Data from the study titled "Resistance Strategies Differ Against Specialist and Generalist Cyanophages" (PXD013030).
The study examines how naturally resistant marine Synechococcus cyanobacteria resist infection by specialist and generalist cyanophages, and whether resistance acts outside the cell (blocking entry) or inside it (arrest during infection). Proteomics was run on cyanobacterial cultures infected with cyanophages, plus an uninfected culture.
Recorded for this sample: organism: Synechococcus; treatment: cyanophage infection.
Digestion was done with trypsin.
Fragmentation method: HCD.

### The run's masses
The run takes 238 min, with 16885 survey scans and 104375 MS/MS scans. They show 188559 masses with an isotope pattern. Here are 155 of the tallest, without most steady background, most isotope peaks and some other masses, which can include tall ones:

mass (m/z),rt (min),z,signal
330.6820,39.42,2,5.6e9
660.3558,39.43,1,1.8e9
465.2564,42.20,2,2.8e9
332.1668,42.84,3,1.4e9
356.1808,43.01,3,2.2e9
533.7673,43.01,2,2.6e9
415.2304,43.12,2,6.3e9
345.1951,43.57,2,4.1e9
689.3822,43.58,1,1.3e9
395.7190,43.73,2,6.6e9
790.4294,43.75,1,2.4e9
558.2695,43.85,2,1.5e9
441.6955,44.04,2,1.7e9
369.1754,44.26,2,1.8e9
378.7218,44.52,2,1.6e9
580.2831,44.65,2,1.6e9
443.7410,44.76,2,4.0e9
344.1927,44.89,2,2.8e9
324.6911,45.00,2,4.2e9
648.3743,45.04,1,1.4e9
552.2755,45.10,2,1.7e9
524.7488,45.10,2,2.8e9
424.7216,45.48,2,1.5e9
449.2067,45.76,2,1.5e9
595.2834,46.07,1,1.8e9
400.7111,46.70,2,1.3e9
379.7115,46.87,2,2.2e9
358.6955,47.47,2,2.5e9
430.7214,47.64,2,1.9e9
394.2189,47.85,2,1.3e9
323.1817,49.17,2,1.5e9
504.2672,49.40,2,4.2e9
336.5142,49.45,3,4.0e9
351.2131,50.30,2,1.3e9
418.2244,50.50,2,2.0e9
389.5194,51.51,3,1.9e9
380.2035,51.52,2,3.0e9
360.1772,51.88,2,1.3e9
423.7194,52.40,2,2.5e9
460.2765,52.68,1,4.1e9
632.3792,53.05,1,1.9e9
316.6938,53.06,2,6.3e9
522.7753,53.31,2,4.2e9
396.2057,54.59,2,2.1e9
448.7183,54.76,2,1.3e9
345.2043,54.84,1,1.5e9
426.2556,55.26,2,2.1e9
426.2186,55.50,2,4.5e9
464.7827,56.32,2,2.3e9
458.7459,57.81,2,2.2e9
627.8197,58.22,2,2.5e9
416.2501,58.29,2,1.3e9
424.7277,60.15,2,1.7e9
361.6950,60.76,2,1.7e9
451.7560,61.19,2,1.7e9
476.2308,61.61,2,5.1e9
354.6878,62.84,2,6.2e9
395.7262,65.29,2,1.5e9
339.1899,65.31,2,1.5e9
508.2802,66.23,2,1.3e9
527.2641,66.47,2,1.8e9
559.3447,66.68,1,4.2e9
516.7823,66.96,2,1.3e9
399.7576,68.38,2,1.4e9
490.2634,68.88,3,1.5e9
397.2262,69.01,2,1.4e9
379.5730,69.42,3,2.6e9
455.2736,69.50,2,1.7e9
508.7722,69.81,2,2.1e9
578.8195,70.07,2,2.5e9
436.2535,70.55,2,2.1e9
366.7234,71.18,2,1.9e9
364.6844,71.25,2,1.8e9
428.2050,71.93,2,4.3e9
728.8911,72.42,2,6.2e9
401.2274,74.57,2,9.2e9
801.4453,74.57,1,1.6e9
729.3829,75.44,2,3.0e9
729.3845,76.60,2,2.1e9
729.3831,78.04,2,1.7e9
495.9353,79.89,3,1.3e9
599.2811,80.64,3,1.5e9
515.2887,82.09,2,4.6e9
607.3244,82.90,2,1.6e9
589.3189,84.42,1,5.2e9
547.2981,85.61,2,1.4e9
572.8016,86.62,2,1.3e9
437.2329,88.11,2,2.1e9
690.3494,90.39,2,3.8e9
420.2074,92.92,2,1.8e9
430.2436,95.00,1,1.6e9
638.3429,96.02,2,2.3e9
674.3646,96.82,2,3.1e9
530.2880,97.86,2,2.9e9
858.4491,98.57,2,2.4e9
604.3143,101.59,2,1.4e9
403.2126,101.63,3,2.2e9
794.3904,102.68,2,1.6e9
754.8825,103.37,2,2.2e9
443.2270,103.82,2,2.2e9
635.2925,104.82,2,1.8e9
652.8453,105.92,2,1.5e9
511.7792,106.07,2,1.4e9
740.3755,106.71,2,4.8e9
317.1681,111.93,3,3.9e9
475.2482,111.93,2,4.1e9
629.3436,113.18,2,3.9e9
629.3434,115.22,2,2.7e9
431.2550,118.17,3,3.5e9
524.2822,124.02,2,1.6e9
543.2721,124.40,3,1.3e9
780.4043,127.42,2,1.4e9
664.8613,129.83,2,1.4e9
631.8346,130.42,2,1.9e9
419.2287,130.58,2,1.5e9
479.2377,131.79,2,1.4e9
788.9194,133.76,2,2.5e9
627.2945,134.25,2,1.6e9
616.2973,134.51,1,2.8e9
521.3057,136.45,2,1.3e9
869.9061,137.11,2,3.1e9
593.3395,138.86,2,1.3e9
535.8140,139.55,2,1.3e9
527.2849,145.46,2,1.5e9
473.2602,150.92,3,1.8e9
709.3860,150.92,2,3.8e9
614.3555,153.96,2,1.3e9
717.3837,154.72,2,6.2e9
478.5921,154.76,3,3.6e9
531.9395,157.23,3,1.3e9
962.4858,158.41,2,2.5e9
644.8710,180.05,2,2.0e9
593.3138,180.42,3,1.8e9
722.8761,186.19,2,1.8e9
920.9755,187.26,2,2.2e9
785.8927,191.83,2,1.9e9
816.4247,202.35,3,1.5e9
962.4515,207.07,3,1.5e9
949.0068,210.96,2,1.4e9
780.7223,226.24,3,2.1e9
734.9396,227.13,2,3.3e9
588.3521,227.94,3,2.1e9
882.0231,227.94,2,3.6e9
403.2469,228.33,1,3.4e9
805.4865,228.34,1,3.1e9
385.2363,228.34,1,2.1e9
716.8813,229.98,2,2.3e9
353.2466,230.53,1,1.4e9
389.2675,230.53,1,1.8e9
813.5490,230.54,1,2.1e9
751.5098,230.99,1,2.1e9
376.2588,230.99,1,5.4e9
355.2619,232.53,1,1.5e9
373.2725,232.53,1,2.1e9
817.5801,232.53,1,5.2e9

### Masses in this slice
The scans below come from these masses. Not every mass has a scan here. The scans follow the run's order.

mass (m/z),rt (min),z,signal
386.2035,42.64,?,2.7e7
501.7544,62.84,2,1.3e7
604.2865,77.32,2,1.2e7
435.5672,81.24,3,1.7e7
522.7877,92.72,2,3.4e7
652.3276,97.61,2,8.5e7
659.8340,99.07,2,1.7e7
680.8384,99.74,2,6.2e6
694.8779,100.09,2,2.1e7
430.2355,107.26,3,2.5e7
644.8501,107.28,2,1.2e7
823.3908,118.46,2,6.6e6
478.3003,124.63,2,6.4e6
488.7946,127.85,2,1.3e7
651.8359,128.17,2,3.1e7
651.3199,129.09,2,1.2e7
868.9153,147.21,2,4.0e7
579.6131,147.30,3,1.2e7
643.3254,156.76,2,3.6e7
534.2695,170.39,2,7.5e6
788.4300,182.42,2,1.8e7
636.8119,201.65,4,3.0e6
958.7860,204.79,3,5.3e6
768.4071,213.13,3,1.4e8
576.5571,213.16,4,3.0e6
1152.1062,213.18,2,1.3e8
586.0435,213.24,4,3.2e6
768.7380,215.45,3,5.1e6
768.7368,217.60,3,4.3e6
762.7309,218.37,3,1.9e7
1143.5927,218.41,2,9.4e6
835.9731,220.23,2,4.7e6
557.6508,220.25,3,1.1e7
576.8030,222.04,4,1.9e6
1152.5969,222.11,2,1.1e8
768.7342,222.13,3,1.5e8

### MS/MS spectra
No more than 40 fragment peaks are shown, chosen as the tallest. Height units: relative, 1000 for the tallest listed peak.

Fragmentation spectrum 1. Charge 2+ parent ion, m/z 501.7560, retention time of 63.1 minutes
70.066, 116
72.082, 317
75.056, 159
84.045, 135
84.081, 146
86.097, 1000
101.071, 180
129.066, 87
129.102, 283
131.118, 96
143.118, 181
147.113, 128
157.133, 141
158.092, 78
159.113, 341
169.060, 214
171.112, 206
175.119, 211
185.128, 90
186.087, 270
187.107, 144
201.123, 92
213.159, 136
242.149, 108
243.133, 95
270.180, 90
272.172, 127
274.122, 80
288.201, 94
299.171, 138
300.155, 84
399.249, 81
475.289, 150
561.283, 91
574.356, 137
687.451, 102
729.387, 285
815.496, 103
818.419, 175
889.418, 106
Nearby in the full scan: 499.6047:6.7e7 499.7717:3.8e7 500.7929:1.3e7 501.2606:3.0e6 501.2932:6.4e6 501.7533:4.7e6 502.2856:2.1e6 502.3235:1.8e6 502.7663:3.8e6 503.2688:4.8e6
Call: IC[Carbamidomethyl]SIQEPR (confidence 0.95)
Annotated peaks: 70.07 = immonium P, 84.05 = immonium E-H2O, 86.10 = immonium L/I, 101.07 = immonium Q, 158.09 = y1-NH3, 175.12 = y1, 272.17 = y2, 274.12 = b2, 729.39 = y6, 889.42 = y7

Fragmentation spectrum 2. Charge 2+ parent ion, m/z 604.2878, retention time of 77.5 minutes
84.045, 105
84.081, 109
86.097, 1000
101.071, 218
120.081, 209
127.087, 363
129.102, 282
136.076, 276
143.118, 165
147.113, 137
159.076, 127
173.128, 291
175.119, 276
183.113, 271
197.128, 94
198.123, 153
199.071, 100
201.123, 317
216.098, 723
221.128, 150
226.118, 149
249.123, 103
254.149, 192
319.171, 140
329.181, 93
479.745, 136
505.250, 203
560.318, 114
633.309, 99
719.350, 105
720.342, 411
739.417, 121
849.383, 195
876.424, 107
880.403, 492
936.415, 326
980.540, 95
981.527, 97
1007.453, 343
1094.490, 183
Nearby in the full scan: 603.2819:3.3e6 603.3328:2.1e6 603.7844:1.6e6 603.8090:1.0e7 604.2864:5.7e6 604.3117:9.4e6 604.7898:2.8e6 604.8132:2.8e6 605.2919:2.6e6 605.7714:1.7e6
Call: LSASESQWGSR (confidence 0.99)
Annotated peaks: 84.05 = immonium E-H2O, 86.10 = immonium L/I, 101.07 = immonium Q, 159.08 = internal SA, 173.13 = a2, 175.12 = y1, 183.11 = b2-H2O, 201.12 = b2, 216.10 = internal SQ, 254.15 = b3-H2O, 319.17 = y3, 505.25 = y4, 633.31 = y5, 720.34 = y6, 849.38 = y7, 936.42 = y8, 1007.45 = y9, 1094.49 = y10

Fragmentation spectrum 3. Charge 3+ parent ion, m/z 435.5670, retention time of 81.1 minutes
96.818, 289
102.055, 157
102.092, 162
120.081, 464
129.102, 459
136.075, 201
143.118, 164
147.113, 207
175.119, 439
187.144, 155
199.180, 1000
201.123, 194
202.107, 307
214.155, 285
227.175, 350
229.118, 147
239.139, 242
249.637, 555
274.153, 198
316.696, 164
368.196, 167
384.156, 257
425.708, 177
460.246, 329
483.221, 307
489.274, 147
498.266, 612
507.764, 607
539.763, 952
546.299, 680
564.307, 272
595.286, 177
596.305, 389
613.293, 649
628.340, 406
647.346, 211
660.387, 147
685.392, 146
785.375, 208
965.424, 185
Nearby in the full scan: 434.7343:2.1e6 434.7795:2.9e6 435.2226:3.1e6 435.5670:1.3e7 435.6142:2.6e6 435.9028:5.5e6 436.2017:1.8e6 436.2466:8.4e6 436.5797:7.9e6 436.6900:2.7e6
Call: ILLDDGRVEM[Oxidation]K (confidence 0.99)
Annotated peaks: 102.06 = immonium E, 129.10 = y1-H2O, 147.11 = y1, 199.18 = a2, 227.18 = b2, 368.20 = y6²⁺, 425.71 = y7²⁺, 483.22 = y8²⁺, 507.76 = y9-CH4SO²⁺, 539.76 = y9²⁺, 564.31 = y10-CH4SO²⁺, 596.31 = y10²⁺

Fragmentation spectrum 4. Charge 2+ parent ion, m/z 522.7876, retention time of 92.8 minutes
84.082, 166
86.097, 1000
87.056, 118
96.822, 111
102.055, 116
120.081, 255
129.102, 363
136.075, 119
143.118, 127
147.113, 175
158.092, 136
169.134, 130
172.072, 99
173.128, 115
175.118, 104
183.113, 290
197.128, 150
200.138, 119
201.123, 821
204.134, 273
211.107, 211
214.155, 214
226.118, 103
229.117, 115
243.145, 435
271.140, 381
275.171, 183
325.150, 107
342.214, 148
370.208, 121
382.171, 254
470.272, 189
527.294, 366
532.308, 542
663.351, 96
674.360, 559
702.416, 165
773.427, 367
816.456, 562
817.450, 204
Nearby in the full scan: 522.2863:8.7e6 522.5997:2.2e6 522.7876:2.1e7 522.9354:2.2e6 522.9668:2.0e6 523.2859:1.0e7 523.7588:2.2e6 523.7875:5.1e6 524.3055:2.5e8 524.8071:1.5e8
Call: EVGGGLGSLAGK (confidence 0.99)
Annotated peaks: 84.08 = immonium K-NH3, 86.10 = immonium L/I, 102.06 = a1, 129.10 = y1-H2O, 147.11 = y1, 172.07 = internal GGG, 201.12 = a2, 204.13 = y2, 211.11 = b2-H2O, 229.12 = b2, 271.14 = internal VGGG, 275.17 = y3, 325.15 = b4-H2O, 382.17 = b5-H2O, 532.31 = y6, 702.42 = y8, 816.46 = y10

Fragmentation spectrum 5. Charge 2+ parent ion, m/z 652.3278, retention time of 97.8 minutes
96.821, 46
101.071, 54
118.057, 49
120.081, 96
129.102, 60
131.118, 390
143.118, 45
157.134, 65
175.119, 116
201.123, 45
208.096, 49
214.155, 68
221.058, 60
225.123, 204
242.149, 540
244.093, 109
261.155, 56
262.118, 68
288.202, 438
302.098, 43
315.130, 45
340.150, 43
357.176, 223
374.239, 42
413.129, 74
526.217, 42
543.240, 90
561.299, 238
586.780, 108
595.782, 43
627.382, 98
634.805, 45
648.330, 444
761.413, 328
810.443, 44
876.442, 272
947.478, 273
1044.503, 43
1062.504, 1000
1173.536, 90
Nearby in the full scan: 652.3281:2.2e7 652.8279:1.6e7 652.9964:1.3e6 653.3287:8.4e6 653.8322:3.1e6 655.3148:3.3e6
Call: LQDADLSGTDLR (confidence 0.99)
Annotated peaks: 101.07 = immonium Q, 175.12 = y1, 201.12 = internal LS, 214.16 = a2, 225.12 = b2-NH3, 242.15 = b2, 244.09 = internal QD, 288.20 = y2, 302.10 = internal DAD, 315.13 = internal QDA, 340.15 = b3-NH3, 357.18 = b3, 526.22 = b5-NH3, 543.24 = b5, 561.30 = y5, 586.78 = y11-H2O²⁺, 595.78 = y11²⁺, 648.33 = y6, 761.41 = y7, 876.44 = y8, 947.48 = y9, 1044.50 = y10-H2O, 1062.50 = y10, 1173.54 = y11-NH3

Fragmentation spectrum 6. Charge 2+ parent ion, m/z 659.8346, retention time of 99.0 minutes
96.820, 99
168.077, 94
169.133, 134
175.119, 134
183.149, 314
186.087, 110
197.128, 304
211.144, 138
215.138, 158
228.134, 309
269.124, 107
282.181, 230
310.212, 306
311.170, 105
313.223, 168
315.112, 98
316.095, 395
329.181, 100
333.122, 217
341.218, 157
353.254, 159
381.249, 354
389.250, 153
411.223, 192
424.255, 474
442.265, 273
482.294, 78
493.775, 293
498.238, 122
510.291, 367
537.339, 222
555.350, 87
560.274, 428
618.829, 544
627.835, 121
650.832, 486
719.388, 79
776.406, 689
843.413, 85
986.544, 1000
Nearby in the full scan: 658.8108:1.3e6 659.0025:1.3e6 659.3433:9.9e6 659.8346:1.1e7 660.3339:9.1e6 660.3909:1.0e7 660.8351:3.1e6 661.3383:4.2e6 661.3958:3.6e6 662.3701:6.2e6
Call: QGM[Oxidation]PIGC[Carbamidomethyl]AVTLR (confidence 0.99)
Annotated peaks: 168.08 = b2-H2O, 175.12 = y1, 186.09 = b2, 269.12 = b3-CH4SO, 315.11 = b3-H2O, 316.10 = b3-NH3, 333.12 = b3, 389.25 = y3, 493.78 = y9²⁺, 627.84 = precursor-CH4SO²⁺, 650.83 = precursor-H2O²⁺, 719.39 = y6, 776.41 = y7, 986.54 = y9

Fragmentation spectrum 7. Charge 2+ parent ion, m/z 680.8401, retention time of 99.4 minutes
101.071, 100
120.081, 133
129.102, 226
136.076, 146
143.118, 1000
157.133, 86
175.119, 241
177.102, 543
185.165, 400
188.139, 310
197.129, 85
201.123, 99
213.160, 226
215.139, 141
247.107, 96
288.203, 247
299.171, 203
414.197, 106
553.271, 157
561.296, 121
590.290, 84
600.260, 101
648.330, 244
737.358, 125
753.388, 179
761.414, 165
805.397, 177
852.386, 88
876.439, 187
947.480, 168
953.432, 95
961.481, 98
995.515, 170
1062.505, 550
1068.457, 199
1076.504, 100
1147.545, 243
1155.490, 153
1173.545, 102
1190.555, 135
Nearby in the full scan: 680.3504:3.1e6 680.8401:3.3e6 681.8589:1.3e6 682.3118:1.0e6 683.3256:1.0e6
Relative to scan 5, this peptide measures about 57.02 Da heavier. Recurring here: that scan's y1, y2, y5, y6, y7, y8, y9 and y10. Shifted by that mass: that scan's b2 to 299.17, b3 to 414.20, b5 to 600.26.
Call: [Carbamidomethyl]-LQDADLSGTDLR (confidence 0.85); else another sequence or form (confidence 0.15)
Annotated peaks: 101.07 = immonium Q, 143.12 = a1, 175.12 = y1, 201.12 = internal LS, 288.20 = y2, 299.17 = b2, 414.20 = b3, 561.30 = y5, 600.26 = b5, 648.33 = y6, 761.41 = y7, 876.44 = y8, 947.48 = y9, 1062.51 = y10, 1173.55 = y11-NH3, 1190.56 = y11

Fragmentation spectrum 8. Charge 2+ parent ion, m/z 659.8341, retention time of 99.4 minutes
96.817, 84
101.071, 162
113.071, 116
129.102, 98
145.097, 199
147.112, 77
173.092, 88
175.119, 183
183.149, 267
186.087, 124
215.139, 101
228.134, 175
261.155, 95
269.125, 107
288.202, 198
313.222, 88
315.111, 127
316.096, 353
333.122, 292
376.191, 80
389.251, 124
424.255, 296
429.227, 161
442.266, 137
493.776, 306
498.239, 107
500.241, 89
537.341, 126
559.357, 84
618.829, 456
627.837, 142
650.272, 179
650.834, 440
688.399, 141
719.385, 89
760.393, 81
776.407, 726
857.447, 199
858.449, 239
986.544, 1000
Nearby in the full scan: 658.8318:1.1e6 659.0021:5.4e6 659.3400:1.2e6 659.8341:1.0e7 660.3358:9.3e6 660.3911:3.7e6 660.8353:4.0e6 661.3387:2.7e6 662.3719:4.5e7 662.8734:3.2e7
The same precursor as scan 6 and at about the same time. The peaks in common include scan 6's b2, b3, y1, y3, y6, y7, y9 and y9²⁺.
Call: QGM[Oxidation]PIGC[Carbamidomethyl]AVTLR (confidence 0.99)
Annotated peaks: 101.07 = a1, 175.12 = y1, 186.09 = b2, 215.14 = internal TL, 269.13 = b3-CH4SO, 288.20 = y2, 315.11 = b3-H2O, 316.10 = b3-NH3, 333.12 = b3, 389.25 = y3, 493.78 = y9²⁺, 559.36 = y5, 627.84 = precursor-CH4SO²⁺, 650.83 = precursor-H2O²⁺, 719.39 = y6, 776.41 = y7, 986.54 = y9

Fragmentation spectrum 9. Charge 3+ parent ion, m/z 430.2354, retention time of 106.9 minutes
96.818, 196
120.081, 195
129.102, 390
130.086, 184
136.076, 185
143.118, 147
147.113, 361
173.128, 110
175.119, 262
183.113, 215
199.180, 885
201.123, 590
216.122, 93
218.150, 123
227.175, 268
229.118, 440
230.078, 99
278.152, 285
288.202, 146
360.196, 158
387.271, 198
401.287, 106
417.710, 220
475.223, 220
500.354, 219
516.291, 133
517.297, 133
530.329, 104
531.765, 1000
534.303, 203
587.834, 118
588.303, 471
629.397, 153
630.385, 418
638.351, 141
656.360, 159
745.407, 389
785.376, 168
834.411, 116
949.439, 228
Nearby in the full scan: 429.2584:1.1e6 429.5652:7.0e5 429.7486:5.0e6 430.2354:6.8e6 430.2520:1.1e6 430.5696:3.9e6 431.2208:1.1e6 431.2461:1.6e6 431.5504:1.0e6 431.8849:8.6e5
Against scan 3, this peptide measures about 15.99 Da lighter. Shared peaks include scan 3's b2 and y1. Shifted by that mass, divided by the ion's charge: scan 3's y6²⁺ to 360.20, y7²⁺ to 417.71, y8²⁺ to 475.22, y9²⁺ to 531.77, y10²⁺ to 588.30.
Call: ILLDDGRVEMK (confidence 0.99)
Annotated peaks: 129.10 = y1-H2O, 130.09 = y1-NH3, 147.11 = y1, 199.18 = a2, 201.12 = internal LD-CO, 227.18 = b2, 229.12 = internal LD, 278.15 = y2, 360.20 = y6²⁺, 417.71 = y7²⁺, 475.22 = y8²⁺, 531.77 = y9²⁺, 588.30 = y10²⁺, 834.41 = y7, 949.44 = y8

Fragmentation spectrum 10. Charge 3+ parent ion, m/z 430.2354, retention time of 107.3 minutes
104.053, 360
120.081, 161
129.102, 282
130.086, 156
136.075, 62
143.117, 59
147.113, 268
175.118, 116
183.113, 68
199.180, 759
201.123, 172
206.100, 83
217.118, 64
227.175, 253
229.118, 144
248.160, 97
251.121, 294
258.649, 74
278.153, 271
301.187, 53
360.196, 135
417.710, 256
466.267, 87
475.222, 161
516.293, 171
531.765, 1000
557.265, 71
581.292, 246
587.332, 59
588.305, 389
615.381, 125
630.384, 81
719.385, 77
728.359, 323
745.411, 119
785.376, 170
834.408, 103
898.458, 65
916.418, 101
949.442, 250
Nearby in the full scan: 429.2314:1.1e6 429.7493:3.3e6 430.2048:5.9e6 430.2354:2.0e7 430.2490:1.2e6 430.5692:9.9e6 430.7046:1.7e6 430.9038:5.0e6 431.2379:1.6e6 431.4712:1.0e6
The same precursor as scan 9 and at about the same time. The peaks in common include that scan's y2, y6²⁺, y7, y7²⁺, y8, y8²⁺, y9²⁺ and y10²⁺.
Call: ILLDDGRVEMK (confidence 0.99)
Annotated peaks: 104.05 = immonium M, 129.10 = y1-H2O, 130.09 = y1-NH3, 147.11 = y1, 199.18 = a2, 201.12 = internal LD-CO, 227.18 = b2, 229.12 = internal LD, 278.15 = y2, 360.20 = y6²⁺, 417.71 = y7²⁺, 475.22 = y8²⁺, 531.77 = y9²⁺, 588.31 = y10²⁺, 719.39 = y6, 834.41 = y7, 949.44 = y8

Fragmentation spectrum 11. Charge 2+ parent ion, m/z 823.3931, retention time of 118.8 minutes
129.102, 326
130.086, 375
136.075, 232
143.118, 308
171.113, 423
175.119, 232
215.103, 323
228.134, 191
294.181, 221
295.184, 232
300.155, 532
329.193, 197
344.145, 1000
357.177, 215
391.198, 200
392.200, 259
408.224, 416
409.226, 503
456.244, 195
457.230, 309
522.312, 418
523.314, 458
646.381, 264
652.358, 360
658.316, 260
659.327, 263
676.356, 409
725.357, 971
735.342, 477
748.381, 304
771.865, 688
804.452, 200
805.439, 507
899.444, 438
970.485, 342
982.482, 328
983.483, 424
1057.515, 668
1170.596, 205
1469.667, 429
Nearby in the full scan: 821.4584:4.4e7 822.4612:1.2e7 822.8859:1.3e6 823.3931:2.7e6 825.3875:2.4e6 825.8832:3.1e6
Call: unknown

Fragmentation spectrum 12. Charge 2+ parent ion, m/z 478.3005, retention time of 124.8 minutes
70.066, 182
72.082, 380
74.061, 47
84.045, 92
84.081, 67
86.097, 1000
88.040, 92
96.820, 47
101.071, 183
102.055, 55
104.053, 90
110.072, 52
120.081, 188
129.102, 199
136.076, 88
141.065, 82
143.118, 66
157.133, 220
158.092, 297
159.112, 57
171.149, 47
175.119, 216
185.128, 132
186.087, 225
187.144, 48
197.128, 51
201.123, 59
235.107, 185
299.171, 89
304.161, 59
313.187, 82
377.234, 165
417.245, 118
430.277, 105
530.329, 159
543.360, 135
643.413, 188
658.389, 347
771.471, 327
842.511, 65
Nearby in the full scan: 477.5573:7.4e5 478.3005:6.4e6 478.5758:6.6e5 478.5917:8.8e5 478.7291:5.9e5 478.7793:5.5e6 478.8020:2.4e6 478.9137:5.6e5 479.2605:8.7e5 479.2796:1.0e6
Call: LAQLLLER (confidence 0.99)
Annotated peaks: 84.05 = immonium E-H2O, 86.10 = immonium L/I, 101.07 = immonium Q, 102.06 = immonium E, 157.13 = a2, 158.09 = y1-NH3, 175.12 = y1, 185.13 = b2, 304.16 = y2, 313.19 = b3, 377.23 = y6-H2O²⁺, 417.25 = y3, 530.33 = y4, 643.41 = y5, 771.47 = y6, 842.51 = y7
Apparently also in the isolation window: NAIDLALAR [z=2] - 186.09 = b2, 299.17 = b3, 430.28 = y4, 543.36 = y5, 658.39 = y6

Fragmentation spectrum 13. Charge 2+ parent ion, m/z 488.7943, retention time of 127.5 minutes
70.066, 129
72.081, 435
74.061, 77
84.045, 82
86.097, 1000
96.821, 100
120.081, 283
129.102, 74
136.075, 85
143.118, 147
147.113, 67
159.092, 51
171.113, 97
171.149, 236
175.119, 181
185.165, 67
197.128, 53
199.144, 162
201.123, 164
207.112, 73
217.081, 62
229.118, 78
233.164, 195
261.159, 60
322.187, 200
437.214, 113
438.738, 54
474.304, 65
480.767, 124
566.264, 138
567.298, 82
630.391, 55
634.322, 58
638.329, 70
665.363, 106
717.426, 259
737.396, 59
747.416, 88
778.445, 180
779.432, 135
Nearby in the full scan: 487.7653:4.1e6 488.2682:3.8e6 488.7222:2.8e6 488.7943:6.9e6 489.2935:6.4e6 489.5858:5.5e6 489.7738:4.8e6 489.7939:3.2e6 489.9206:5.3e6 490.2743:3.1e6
Call: VVLVYIDR (confidence 0.90)
Annotated peaks: 72.08 = immonium V, 86.10 = immonium L/I, 136.08 = immonium Y, 171.15 = a2, 175.12 = y1, 199.14 = b2, 201.12 = internal ID-CO, 229.12 = internal ID, 665.36 = y5, 778.45 = y6

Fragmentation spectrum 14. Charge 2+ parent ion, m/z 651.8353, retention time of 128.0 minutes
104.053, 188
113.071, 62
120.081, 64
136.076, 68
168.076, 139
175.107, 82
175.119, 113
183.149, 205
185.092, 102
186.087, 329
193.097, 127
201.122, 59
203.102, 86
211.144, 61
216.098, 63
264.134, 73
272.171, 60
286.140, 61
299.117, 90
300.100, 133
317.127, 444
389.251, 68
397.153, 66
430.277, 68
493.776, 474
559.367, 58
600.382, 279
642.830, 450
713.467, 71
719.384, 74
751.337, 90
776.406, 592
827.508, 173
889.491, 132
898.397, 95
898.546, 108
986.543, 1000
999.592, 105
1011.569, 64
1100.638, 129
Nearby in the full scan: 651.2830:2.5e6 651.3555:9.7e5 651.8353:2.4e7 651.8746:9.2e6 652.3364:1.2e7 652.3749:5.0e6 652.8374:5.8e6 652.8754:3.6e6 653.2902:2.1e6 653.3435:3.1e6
Relative to scan 8, this peptide measures about 16.00 Da lighter. The peaks in common include scan 8's b2, y1, y3, y6, y7, y9 and y9²⁺. Moved by the same mass: that scan's b3 to 317.13.
Call: QGMPIGC[Carbamidomethyl]AVTLR (confidence 0.99)
Annotated peaks: 104.05 = immonium M, 168.08 = b2-H2O, 175.12 = y1, 183.15 = internal PI-CO, 186.09 = b2, 201.12 = internal VT, 211.14 = internal PI, 299.12 = b3-H2O, 300.10 = b3-NH3, 317.13 = b3, 389.25 = y3, 397.15 = b4-NH3, 493.78 = y9²⁺, 642.83 = precursor-H2O²⁺, 719.38 = y6, 776.41 = y7, 889.49 = y8, 986.54 = y9
Apparently also in the isolation window: TTTTANLGIALAR [z=2] - 203.10 = b2, 430.28 = y4, 600.38 = y6, 713.47 = y7, 827.51 = y8, 898.55 = y9, 999.59 = y10, 1100.64 = y11

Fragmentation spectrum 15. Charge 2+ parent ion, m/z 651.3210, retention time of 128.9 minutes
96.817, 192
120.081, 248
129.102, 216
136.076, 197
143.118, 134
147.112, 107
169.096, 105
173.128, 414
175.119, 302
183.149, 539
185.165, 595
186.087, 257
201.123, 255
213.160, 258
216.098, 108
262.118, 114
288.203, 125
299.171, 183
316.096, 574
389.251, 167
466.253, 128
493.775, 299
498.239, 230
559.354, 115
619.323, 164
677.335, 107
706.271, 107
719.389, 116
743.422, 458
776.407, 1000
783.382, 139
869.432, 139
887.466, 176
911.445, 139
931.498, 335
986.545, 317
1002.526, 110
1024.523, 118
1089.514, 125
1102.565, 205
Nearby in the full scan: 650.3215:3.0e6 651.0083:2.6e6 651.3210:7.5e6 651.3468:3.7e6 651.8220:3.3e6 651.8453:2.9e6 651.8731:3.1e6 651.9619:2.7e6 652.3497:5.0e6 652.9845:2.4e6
Compared with scan 8, this peptide measures about 17.03 Da lighter. The peaks in common include scan 8's y1, y2, y3, y5, y6, y7, y9 and y9²⁺. Shifted by that mass: scan 8's b3 to 316.10.
Call: [Gln->pyro-Glu]-QGM[Oxidation]PIGC[Carbamidomethyl]AVTLR (confidence 0.99)
Annotated peaks: 175.12 = y1, 288.20 = y2, 316.10 = b3, 389.25 = y3, 493.78 = y9²⁺, 559.35 = y5, 619.32 = precursor-CH4SO²⁺, 719.39 = y6, 776.41 = y7, 986.55 = y9

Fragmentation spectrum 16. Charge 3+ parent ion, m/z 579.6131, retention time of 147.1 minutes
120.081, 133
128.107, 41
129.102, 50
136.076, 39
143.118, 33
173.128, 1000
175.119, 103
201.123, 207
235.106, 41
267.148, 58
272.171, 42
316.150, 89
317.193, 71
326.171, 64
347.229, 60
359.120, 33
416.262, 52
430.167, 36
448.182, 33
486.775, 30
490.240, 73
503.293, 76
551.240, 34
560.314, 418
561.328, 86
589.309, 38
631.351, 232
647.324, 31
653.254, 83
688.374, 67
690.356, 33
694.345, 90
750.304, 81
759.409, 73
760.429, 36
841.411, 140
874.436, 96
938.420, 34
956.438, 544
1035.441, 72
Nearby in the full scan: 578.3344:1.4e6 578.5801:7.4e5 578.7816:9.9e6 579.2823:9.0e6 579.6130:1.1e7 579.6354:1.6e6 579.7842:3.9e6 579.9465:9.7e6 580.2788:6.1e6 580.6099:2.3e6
Call: FFQDDPLDGAAGSVAAR (confidence 0.99)
Annotated peaks: 120.08 = immonium F, 175.12 = y1, 267.15 = a2, 317.19 = y3, 326.17 = internal DPL, 359.12 = internal QDD, 416.26 = y4, 503.29 = y5, 560.31 = y6, 631.35 = y7, 653.25 = b5, 750.30 = b6, 759.41 = y9, 874.44 = y10, 1035.44 = b9

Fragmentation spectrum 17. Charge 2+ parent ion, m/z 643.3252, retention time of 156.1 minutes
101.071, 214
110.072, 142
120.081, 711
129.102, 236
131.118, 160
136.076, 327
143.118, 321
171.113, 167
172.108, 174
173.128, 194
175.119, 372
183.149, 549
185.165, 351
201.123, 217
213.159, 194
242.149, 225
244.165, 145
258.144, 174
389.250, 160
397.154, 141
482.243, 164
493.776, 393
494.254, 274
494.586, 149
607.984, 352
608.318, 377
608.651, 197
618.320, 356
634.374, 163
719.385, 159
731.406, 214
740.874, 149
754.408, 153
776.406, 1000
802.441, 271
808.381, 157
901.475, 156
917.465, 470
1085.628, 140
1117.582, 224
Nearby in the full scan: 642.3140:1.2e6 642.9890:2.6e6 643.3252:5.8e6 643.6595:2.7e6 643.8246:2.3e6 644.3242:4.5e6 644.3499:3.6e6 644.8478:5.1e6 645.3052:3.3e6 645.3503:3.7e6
Against scan 15, this peptide measures about 15.99 Da lighter. The peaks in common include that scan's y1, y3, y6, y7 and y9²⁺.
Call: [Gln->pyro-Glu]-QGMPIGC[Carbamidomethyl]AVTLR (confidence 0.99)
Annotated peaks: 101.07 = immonium Q, 175.12 = y1, 389.25 = y3, 397.15 = b4, 493.78 = y9²⁺, 719.39 = y6, 776.41 = y7, 1117.58 = y10

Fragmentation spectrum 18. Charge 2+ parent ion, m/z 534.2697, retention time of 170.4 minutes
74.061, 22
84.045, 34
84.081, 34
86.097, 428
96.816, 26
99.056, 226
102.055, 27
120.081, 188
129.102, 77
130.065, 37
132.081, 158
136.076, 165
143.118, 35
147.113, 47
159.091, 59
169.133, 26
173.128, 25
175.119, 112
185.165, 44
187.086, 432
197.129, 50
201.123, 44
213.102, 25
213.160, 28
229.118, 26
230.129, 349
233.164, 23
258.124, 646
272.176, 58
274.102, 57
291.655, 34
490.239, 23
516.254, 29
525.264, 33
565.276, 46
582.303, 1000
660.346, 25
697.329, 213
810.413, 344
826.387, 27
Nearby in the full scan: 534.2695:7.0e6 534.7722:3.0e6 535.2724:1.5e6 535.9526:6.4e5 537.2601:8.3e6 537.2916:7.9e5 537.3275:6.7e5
Call: AWIDPFYR (confidence 0.95)
Annotated peaks: 86.10 = immonium L/I, 120.08 = immonium F, 136.08 = immonium Y, 159.09 = immonium W, 175.12 = y1, 201.12 = internal ID-CO, 229.12 = internal ID, 230.13 = a2, 258.12 = b2, 291.66 = y4²⁺, 490.24 = y7-NH3²⁺, 525.26 = precursor-H2O²⁺, 565.28 = b5-H2O, 582.30 = y4, 697.33 = y5, 810.41 = y6

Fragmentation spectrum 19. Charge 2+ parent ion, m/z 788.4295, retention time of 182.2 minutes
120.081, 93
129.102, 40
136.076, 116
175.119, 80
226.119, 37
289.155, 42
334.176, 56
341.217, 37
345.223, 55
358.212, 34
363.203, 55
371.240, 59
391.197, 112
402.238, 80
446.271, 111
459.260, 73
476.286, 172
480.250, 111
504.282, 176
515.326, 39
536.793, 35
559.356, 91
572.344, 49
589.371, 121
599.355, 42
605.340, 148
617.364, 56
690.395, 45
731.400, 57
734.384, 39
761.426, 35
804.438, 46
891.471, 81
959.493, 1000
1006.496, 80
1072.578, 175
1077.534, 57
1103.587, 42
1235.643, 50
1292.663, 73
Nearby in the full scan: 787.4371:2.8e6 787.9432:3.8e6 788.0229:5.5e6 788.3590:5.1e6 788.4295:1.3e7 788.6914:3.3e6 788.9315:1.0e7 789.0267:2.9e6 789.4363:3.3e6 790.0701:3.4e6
Call: LGLGYLPQEPSVFR (confidence 0.99)
Annotated peaks: 120.08 = immonium F, 136.08 = immonium Y, 175.12 = y1, 226.12 = internal PQ, 334.18 = internal LGY, 341.22 = b4, 391.20 = internal GLGY, 476.29 = a5, 480.25 = y8²⁺, 504.28 = b5, 536.79 = y9²⁺, 589.37 = a6, 599.36 = b6-H2O, 605.34 = y5, 617.36 = b6, 734.38 = y6, 959.49 = y8, 1072.58 = y9, 1235.64 = y10, 1292.66 = y11

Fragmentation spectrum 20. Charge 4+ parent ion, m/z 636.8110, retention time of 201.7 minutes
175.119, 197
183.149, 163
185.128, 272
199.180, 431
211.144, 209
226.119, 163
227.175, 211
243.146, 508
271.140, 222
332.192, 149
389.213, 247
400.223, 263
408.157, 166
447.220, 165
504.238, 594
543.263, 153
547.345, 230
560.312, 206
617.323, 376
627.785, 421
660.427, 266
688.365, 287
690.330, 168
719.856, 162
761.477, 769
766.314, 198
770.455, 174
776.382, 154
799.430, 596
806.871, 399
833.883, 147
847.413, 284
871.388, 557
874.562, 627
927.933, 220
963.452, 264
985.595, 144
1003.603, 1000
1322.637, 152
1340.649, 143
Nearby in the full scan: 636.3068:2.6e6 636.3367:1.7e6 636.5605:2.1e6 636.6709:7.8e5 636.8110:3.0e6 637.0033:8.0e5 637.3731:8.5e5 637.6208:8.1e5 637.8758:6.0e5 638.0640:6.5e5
Call: no peptide assigned
Some peaks fit a peptide that may have been co-isolated: GGGVELTLSSLLK [z=2] - 271.14 = b4, 547.35 = y5, 660.43 = y6, 761.48 = y7, 874.56 = y8, 1003.60 = y9

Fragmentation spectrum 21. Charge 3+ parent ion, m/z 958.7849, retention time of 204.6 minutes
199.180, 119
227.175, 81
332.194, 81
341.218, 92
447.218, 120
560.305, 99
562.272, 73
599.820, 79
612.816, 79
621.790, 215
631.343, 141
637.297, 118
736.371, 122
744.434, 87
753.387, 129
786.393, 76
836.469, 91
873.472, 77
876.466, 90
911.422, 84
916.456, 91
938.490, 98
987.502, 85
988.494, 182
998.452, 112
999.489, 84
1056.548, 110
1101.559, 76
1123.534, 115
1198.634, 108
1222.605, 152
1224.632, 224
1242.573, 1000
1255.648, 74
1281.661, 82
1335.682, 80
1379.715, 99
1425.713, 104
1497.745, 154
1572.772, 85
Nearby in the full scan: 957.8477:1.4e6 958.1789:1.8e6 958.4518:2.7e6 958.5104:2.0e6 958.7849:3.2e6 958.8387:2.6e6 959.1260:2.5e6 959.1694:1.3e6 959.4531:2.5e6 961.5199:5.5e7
Call: QPELWVYANAESGSVPFSSAESTFNR at M+1 (confidence 0.60); else another sequence or form (confidence 0.40)
Annotated peaks: 621.79 = y11²⁺, 637.30 = b5-NH3, 736.37 = b6-NH3, 753.39 = b6, 911.42 = y8, 916.46 = b7, 998.45 = y9, 1242.57 = y11

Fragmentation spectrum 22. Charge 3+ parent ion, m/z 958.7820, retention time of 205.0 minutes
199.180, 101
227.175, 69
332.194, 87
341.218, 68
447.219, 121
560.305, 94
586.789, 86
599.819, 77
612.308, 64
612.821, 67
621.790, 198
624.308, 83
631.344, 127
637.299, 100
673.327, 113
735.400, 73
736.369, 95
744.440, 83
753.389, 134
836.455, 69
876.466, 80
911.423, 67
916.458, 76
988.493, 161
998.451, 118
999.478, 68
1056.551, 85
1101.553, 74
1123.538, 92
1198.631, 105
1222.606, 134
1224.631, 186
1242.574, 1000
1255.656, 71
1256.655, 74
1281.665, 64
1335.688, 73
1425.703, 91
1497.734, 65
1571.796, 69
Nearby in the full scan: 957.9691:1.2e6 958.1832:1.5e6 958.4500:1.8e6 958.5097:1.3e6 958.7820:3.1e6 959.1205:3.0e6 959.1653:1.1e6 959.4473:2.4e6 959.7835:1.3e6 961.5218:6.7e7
Call: QPELWVYANAESGSVPFSSAESTFNR at M+1 (confidence 0.85); else another sequence or form (confidence 0.15)
Annotated peaks: 621.79 = y11²⁺, 624.31 = y5, 637.30 = b5-NH3, 736.37 = b6-NH3, 753.39 = b6, 911.42 = y8, 916.46 = b7, 998.45 = y9, 1242.57 = y11

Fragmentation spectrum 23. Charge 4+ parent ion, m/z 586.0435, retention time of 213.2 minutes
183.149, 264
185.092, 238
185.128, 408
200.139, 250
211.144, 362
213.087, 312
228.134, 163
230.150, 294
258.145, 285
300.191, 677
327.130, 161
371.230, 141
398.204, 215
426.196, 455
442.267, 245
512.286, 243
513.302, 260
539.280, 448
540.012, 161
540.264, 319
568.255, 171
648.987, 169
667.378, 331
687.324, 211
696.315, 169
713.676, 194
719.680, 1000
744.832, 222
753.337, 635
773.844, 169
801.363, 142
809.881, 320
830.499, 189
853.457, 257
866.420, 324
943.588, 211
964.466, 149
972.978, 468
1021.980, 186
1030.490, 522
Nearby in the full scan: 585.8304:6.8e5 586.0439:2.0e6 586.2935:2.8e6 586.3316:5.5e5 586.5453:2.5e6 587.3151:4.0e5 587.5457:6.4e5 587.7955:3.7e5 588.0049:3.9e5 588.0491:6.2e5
Call: ALPDGGVIINTLNGDQNVAFFK and a calcium ion in place of two protons (+37.947 Da), position not fixed by the fragments (confidence 0.40); else another sequence or form (confidence 0.60)
Annotated peaks: 185.13 = b2, 327.13 = internal PDGG, 426.20 = internal PDGGV, 442.27 = internal IINT, 512.29 = y4, 539.28 = internal PDGGVI, 540.01 = y20⁴⁺, 540.26 = y20⁴⁺+i, 696.32 = y12²⁺, 744.83 = y13-NH3²⁺, 753.34 = y13²⁺, 801.36 = y14-NH3²⁺, 809.88 = y14²⁺, 853.46 = y7, 866.42 = y15²⁺, 964.47 = y18-NH3²⁺, 972.98 = y18²⁺, 1021.98 = y19-NH3²⁺, 1030.49 = y19²⁺

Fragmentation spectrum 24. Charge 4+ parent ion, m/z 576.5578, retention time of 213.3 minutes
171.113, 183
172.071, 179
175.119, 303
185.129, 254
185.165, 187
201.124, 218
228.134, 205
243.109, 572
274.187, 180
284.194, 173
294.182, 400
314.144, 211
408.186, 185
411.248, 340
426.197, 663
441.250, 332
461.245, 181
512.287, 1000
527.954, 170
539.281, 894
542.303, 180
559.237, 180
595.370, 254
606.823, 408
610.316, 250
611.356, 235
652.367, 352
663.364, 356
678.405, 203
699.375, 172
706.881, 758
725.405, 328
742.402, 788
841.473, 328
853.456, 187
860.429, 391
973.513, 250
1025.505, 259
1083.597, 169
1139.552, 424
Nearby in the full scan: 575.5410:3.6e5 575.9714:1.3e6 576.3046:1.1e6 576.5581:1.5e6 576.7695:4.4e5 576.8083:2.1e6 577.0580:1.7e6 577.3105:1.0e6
Call: ALPDGGVIINTLNGDQNVAFFK (confidence 0.90)
Annotated peaks: 185.13 = b2, 294.18 = y2, 426.20 = internal PDGGV, 441.25 = y3, 512.29 = y4, 539.28 = internal PDGGVI, 610.32 = b7, 611.36 = y5, 725.41 = y6, 853.46 = y7, 1025.51 = y9, 1139.55 = y10

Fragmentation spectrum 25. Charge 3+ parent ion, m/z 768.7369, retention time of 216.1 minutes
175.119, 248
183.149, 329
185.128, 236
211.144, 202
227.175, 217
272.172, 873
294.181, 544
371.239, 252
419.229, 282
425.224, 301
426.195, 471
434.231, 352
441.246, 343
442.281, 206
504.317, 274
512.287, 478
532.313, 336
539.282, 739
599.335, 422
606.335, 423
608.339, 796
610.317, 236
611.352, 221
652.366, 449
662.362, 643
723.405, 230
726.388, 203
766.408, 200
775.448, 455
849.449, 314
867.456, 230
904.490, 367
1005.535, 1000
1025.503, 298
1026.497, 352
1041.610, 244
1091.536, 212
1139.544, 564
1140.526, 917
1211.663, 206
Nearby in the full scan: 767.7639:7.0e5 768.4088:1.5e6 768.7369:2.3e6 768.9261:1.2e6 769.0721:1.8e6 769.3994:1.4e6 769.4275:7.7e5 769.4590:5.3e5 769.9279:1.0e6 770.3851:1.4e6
Call: ALPDGGVIINTLNGDQN[Deamidated]VAFFK (confidence 0.30); else ALPDGGVIINTLN[Deamidated]GDQNVAFFK (confidence 0.25); else ALPDGGVIINTLNGDQNVAFFK at M+1 (confidence 0.20); else ALPDGGVIIN[Deamidated]TLNGDQNVAFFK (confidence 0.05); else another sequence or form (confidence 0.20)
Annotated peaks, taking the likeliest candidate: 185.13 = b2, 294.18 = y2, 426.20 = internal PDGGV, 441.25 = y3, 512.29 = y4, 539.28 = internal PDGGVI, 610.32 = b7, 611.35 = y5, 723.41 = b8, 726.39 = y6, 1026.50 = y9, 1140.53 = y10

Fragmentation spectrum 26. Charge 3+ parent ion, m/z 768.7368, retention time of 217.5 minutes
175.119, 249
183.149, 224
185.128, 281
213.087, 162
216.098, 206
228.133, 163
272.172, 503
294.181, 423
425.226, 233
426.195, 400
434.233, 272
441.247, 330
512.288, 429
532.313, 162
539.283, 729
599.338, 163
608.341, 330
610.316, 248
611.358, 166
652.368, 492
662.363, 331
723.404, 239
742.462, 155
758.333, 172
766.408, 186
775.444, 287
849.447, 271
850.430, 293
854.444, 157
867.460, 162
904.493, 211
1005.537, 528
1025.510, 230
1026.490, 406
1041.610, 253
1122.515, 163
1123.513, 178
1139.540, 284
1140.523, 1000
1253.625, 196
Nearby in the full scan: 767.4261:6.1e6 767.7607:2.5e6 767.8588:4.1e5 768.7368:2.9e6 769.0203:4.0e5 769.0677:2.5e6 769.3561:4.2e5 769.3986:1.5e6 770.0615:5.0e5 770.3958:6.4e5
Relative to scan 24, this peptide measures about 0.99 Da heavier. Recurring here: that scan's b2, b7, y2, y3, y4 and y5. Shifted by that mass: scan 24's y7 to 854.44, y9 to 1026.49, y10 to 1140.52.
Call: ALPDGGVIINTLNGDQN[Deamidated]VAFFK (confidence 0.65); else ALPDGGVIINTLNGDQ[Deamidated]NVAFFK (confidence 0.30)
Annotated peaks, taking the likeliest candidate: 185.13 = b2, 294.18 = y2, 426.20 = internal PDGGV, 441.25 = y3, 512.29 = y4, 539.28 = internal PDGGVI, 610.32 = b7, 611.36 = y5, 723.40 = b8, 854.44 = y7, 1026.49 = y9, 1122.52 = y10-H2O, 1123.51 = y10-NH3, 1140.52 = y10, 1253.63 = y11

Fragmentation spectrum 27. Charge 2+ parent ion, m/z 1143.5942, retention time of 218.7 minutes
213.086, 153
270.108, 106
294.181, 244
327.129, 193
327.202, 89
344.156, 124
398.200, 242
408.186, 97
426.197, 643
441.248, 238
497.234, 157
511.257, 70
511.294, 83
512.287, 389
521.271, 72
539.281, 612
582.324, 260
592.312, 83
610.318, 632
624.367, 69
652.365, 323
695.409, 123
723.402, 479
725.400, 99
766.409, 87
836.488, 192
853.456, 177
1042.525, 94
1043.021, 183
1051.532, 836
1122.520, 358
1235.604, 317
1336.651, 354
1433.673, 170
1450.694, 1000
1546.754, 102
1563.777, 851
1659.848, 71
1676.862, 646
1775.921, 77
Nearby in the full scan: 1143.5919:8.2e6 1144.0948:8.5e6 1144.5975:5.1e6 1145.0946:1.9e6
Against scan 24, this peptide measures about 17.03 Da lighter. Shared peaks include scan 24's b7, y2, y3, y4, y6 and y7. Moved by the same mass: scan 24's y10 to 1122.52.
Call: ALPDGGVIINTLN[Ammonia-loss]GDQNVAFFK (confidence 0.70); else another sequence or form (confidence 0.30)
Annotated peaks: 213.09 = internal PD, 270.11 = internal PDG, 294.18 = y2, 327.13 = internal PDGG, 327.20 = internal GGVI, 426.20 = internal NTLN[Ammonia-loss], 441.25 = y3, 512.29 = y4, 539.28 = internal PDGGVI, 582.32 = a7, 592.31 = b7-H2O, 610.32 = b7, 695.41 = a8, 723.40 = b8, 725.40 = y6, 836.49 = b9, 853.46 = y7, 1042.53 = y20-H2O²⁺, 1043.02 = y20-NH3²⁺, 1051.53 = y20²⁺, 1122.52 = y10, 1235.60 = y11, 1336.65 = y12, 1433.67 = y13-NH3, 1450.69 = y13, 1546.75 = y14-NH3, 1563.78 = y14, 1659.85 = y15-NH3, 1676.86 = y15, 1775.92 = y16

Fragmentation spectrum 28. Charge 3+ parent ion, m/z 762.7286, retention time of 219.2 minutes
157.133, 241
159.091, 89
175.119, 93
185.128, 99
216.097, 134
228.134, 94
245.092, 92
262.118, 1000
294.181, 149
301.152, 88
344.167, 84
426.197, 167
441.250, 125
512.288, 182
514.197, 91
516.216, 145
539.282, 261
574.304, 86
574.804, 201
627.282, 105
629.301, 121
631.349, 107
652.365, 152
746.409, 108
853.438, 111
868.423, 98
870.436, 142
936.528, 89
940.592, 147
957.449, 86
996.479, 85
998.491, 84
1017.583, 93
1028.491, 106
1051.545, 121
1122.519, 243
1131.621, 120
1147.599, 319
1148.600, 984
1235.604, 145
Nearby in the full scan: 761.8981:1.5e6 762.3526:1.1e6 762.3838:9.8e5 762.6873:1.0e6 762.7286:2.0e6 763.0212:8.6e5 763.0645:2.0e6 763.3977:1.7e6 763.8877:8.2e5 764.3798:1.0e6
Call: ALPDGGVIINTLN[Ammonia-loss]GDQNVAFFK (confidence 0.20); else ALPDGGVIINTLNGDQN[Ammonia-loss]VAFFK (confidence 0.15); else another sequence or form (confidence 0.65)
Annotated peaks, taking the likeliest candidate: 157.13 = a2, 185.13 = b2, 294.18 = y2, 441.25 = y3, 512.29 = y4, 1122.52 = y10, 1235.60 = y11

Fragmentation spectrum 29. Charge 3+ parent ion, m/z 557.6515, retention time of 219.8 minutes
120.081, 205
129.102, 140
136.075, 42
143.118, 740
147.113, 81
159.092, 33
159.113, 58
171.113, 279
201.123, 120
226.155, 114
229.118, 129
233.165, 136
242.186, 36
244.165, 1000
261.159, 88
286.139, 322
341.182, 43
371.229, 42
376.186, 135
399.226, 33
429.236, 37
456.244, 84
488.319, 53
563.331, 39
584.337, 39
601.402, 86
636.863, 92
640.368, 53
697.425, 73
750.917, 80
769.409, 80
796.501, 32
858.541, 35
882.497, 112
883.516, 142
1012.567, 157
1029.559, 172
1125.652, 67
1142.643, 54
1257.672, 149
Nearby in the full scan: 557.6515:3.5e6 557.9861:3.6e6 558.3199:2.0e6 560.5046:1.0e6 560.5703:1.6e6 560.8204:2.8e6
Call: SVDQAQALASVITLVR (confidence 0.60); else another sequence or form (confidence 0.40)
Annotated peaks: 159.11 = a2, 488.32 = y4, 601.40 = y5, 858.54 = y8

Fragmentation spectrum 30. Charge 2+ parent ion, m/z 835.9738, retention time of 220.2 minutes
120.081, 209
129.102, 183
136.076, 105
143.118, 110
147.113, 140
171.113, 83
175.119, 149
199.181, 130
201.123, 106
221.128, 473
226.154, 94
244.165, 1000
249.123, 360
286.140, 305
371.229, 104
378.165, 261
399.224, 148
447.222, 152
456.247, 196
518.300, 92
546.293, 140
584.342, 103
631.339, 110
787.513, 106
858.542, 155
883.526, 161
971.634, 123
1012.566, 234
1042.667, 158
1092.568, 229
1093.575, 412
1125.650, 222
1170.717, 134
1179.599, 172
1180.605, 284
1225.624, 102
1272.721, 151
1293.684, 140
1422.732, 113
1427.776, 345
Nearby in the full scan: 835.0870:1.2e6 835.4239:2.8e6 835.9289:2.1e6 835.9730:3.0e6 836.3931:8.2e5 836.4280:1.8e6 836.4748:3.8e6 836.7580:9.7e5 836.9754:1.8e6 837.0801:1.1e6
Call: SVDQAQALASVITLVR (confidence 0.90)
Annotated peaks: 175.12 = y1, 787.51 = y7, 858.54 = y8, 971.63 = y9, 1042.67 = y10, 1170.72 = y11

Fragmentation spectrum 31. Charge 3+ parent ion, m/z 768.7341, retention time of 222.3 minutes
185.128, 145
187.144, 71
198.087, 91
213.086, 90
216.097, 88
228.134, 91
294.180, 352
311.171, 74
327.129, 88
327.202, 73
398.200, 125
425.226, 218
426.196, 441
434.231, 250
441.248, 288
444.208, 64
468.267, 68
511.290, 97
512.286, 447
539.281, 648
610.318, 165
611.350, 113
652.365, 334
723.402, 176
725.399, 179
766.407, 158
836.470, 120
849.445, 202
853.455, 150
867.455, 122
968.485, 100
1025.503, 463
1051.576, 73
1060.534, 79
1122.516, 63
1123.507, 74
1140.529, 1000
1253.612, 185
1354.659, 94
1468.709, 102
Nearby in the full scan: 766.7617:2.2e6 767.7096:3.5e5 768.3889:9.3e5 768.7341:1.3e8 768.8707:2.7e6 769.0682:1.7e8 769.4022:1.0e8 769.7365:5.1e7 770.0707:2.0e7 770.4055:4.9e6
Relative to scan 24, the neutral mass is about 0.98 Da heavier. Recurring here: scan 24's b7, y2, y3, y4, y5, y6, y7 and y9. Shifted by that mass: scan 24's y10 to 1140.53.
Call: ALPDGGVIINTLN[Deamidated]GDQNVAFFK (confidence 0.99)
Annotated peaks: 185.13 = b2, 198.09 = internal NT-H2O, 213.09 = internal PD, 216.10 = internal NT, 228.13 = internal IN, 294.18 = y2, 327.13 = internal PDGG, 327.20 = internal GGVI, 426.20 = internal PDGGV, 441.25 = y3, 444.21 = internal NTLN[Deamidated], 512.29 = y4, 539.28 = internal PDGGVI, 610.32 = b7, 611.35 = y5, 723.40 = b8, 725.40 = y6, 853.46 = y7, 968.49 = y8, 1025.50 = y9, 1051.58 = b11, 1060.53 = y20²⁺, 1122.52 = y10-H2O, 1123.51 = y10-NH3, 1140.53 = y10, 1253.61 = y11, 1354.66 = y12, 1468.71 = y13

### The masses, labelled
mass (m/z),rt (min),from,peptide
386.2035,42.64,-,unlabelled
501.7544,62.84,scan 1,IC[Carbamidomethyl]SIQEPR
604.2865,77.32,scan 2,LSASESQWGSR
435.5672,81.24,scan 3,ILLDDGRVEM[Oxidation]K
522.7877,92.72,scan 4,EVGGGLGSLAGK
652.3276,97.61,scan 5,LQDADLSGTDLR
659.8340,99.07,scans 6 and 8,QGM[Oxidation]PIGC[Carbamidomethyl]AVTLR
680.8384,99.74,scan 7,[Carbamidomethyl]-LQDADLSGTDLR
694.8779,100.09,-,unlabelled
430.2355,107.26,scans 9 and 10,ILLDDGRVEMK
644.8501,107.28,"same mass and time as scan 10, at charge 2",ILLDDGRVEMK
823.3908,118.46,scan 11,unlabelled
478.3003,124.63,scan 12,LAQLLLER
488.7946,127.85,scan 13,VVLVYIDR
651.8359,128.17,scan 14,QGMPIGC[Carbamidomethyl]AVTLR
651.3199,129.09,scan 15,[Gln->pyro-Glu]-QGM[Oxidation]PIGC[Carbamidomethyl]AVTLR
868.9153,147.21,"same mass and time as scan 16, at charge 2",FFQDDPLDGAAGSVAAR
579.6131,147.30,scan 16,FFQDDPLDGAAGSVAAR
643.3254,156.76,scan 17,[Gln->pyro-Glu]-QGMPIGC[Carbamidomethyl]AVTLR
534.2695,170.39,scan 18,AWIDPFYR
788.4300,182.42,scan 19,LGLGYLPQEPSVFR
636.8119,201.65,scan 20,unlabelled
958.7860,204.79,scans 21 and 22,QPELWVYANAESGSVPFSSAESTFNR at M+1
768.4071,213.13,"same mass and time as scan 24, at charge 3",ALPDGGVIINTLNGDQNVAFFK
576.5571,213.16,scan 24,ALPDGGVIINTLNGDQNVAFFK
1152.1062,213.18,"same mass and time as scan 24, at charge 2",ALPDGGVIINTLNGDQNVAFFK
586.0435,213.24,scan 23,ALPDGGVIINTLNGDQNVAFFK with a calcium ion in place of two protons (+37.947 Da); the site is not settled (only a guess)
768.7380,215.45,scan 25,ALPDGGVIINTLNGDQN[Deamidated]VAFFK (modification uncertain)
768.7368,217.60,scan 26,ALPDGGVIINTLNGDQN[Deamidated]VAFFK (site uncertain)
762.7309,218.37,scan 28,ALPDGGVIINTLN[Ammonia-loss]GDQNVAFFK (only a guess)
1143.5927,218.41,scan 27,ALPDGGVIINTLN[Ammonia-loss]GDQNVAFFK (uncertain)
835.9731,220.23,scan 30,SVDQAQALASVITLVR
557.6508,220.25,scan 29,SVDQAQALASVITLVR (uncertain)
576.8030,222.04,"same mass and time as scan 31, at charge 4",ALPDGGVIINTLN[Deamidated]GDQNVAFFK
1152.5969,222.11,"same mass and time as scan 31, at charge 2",ALPDGGVIINTLN[Deamidated]GDQNVAFFK
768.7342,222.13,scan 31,ALPDGGVIINTLN[Deamidated]GDQNVAFFK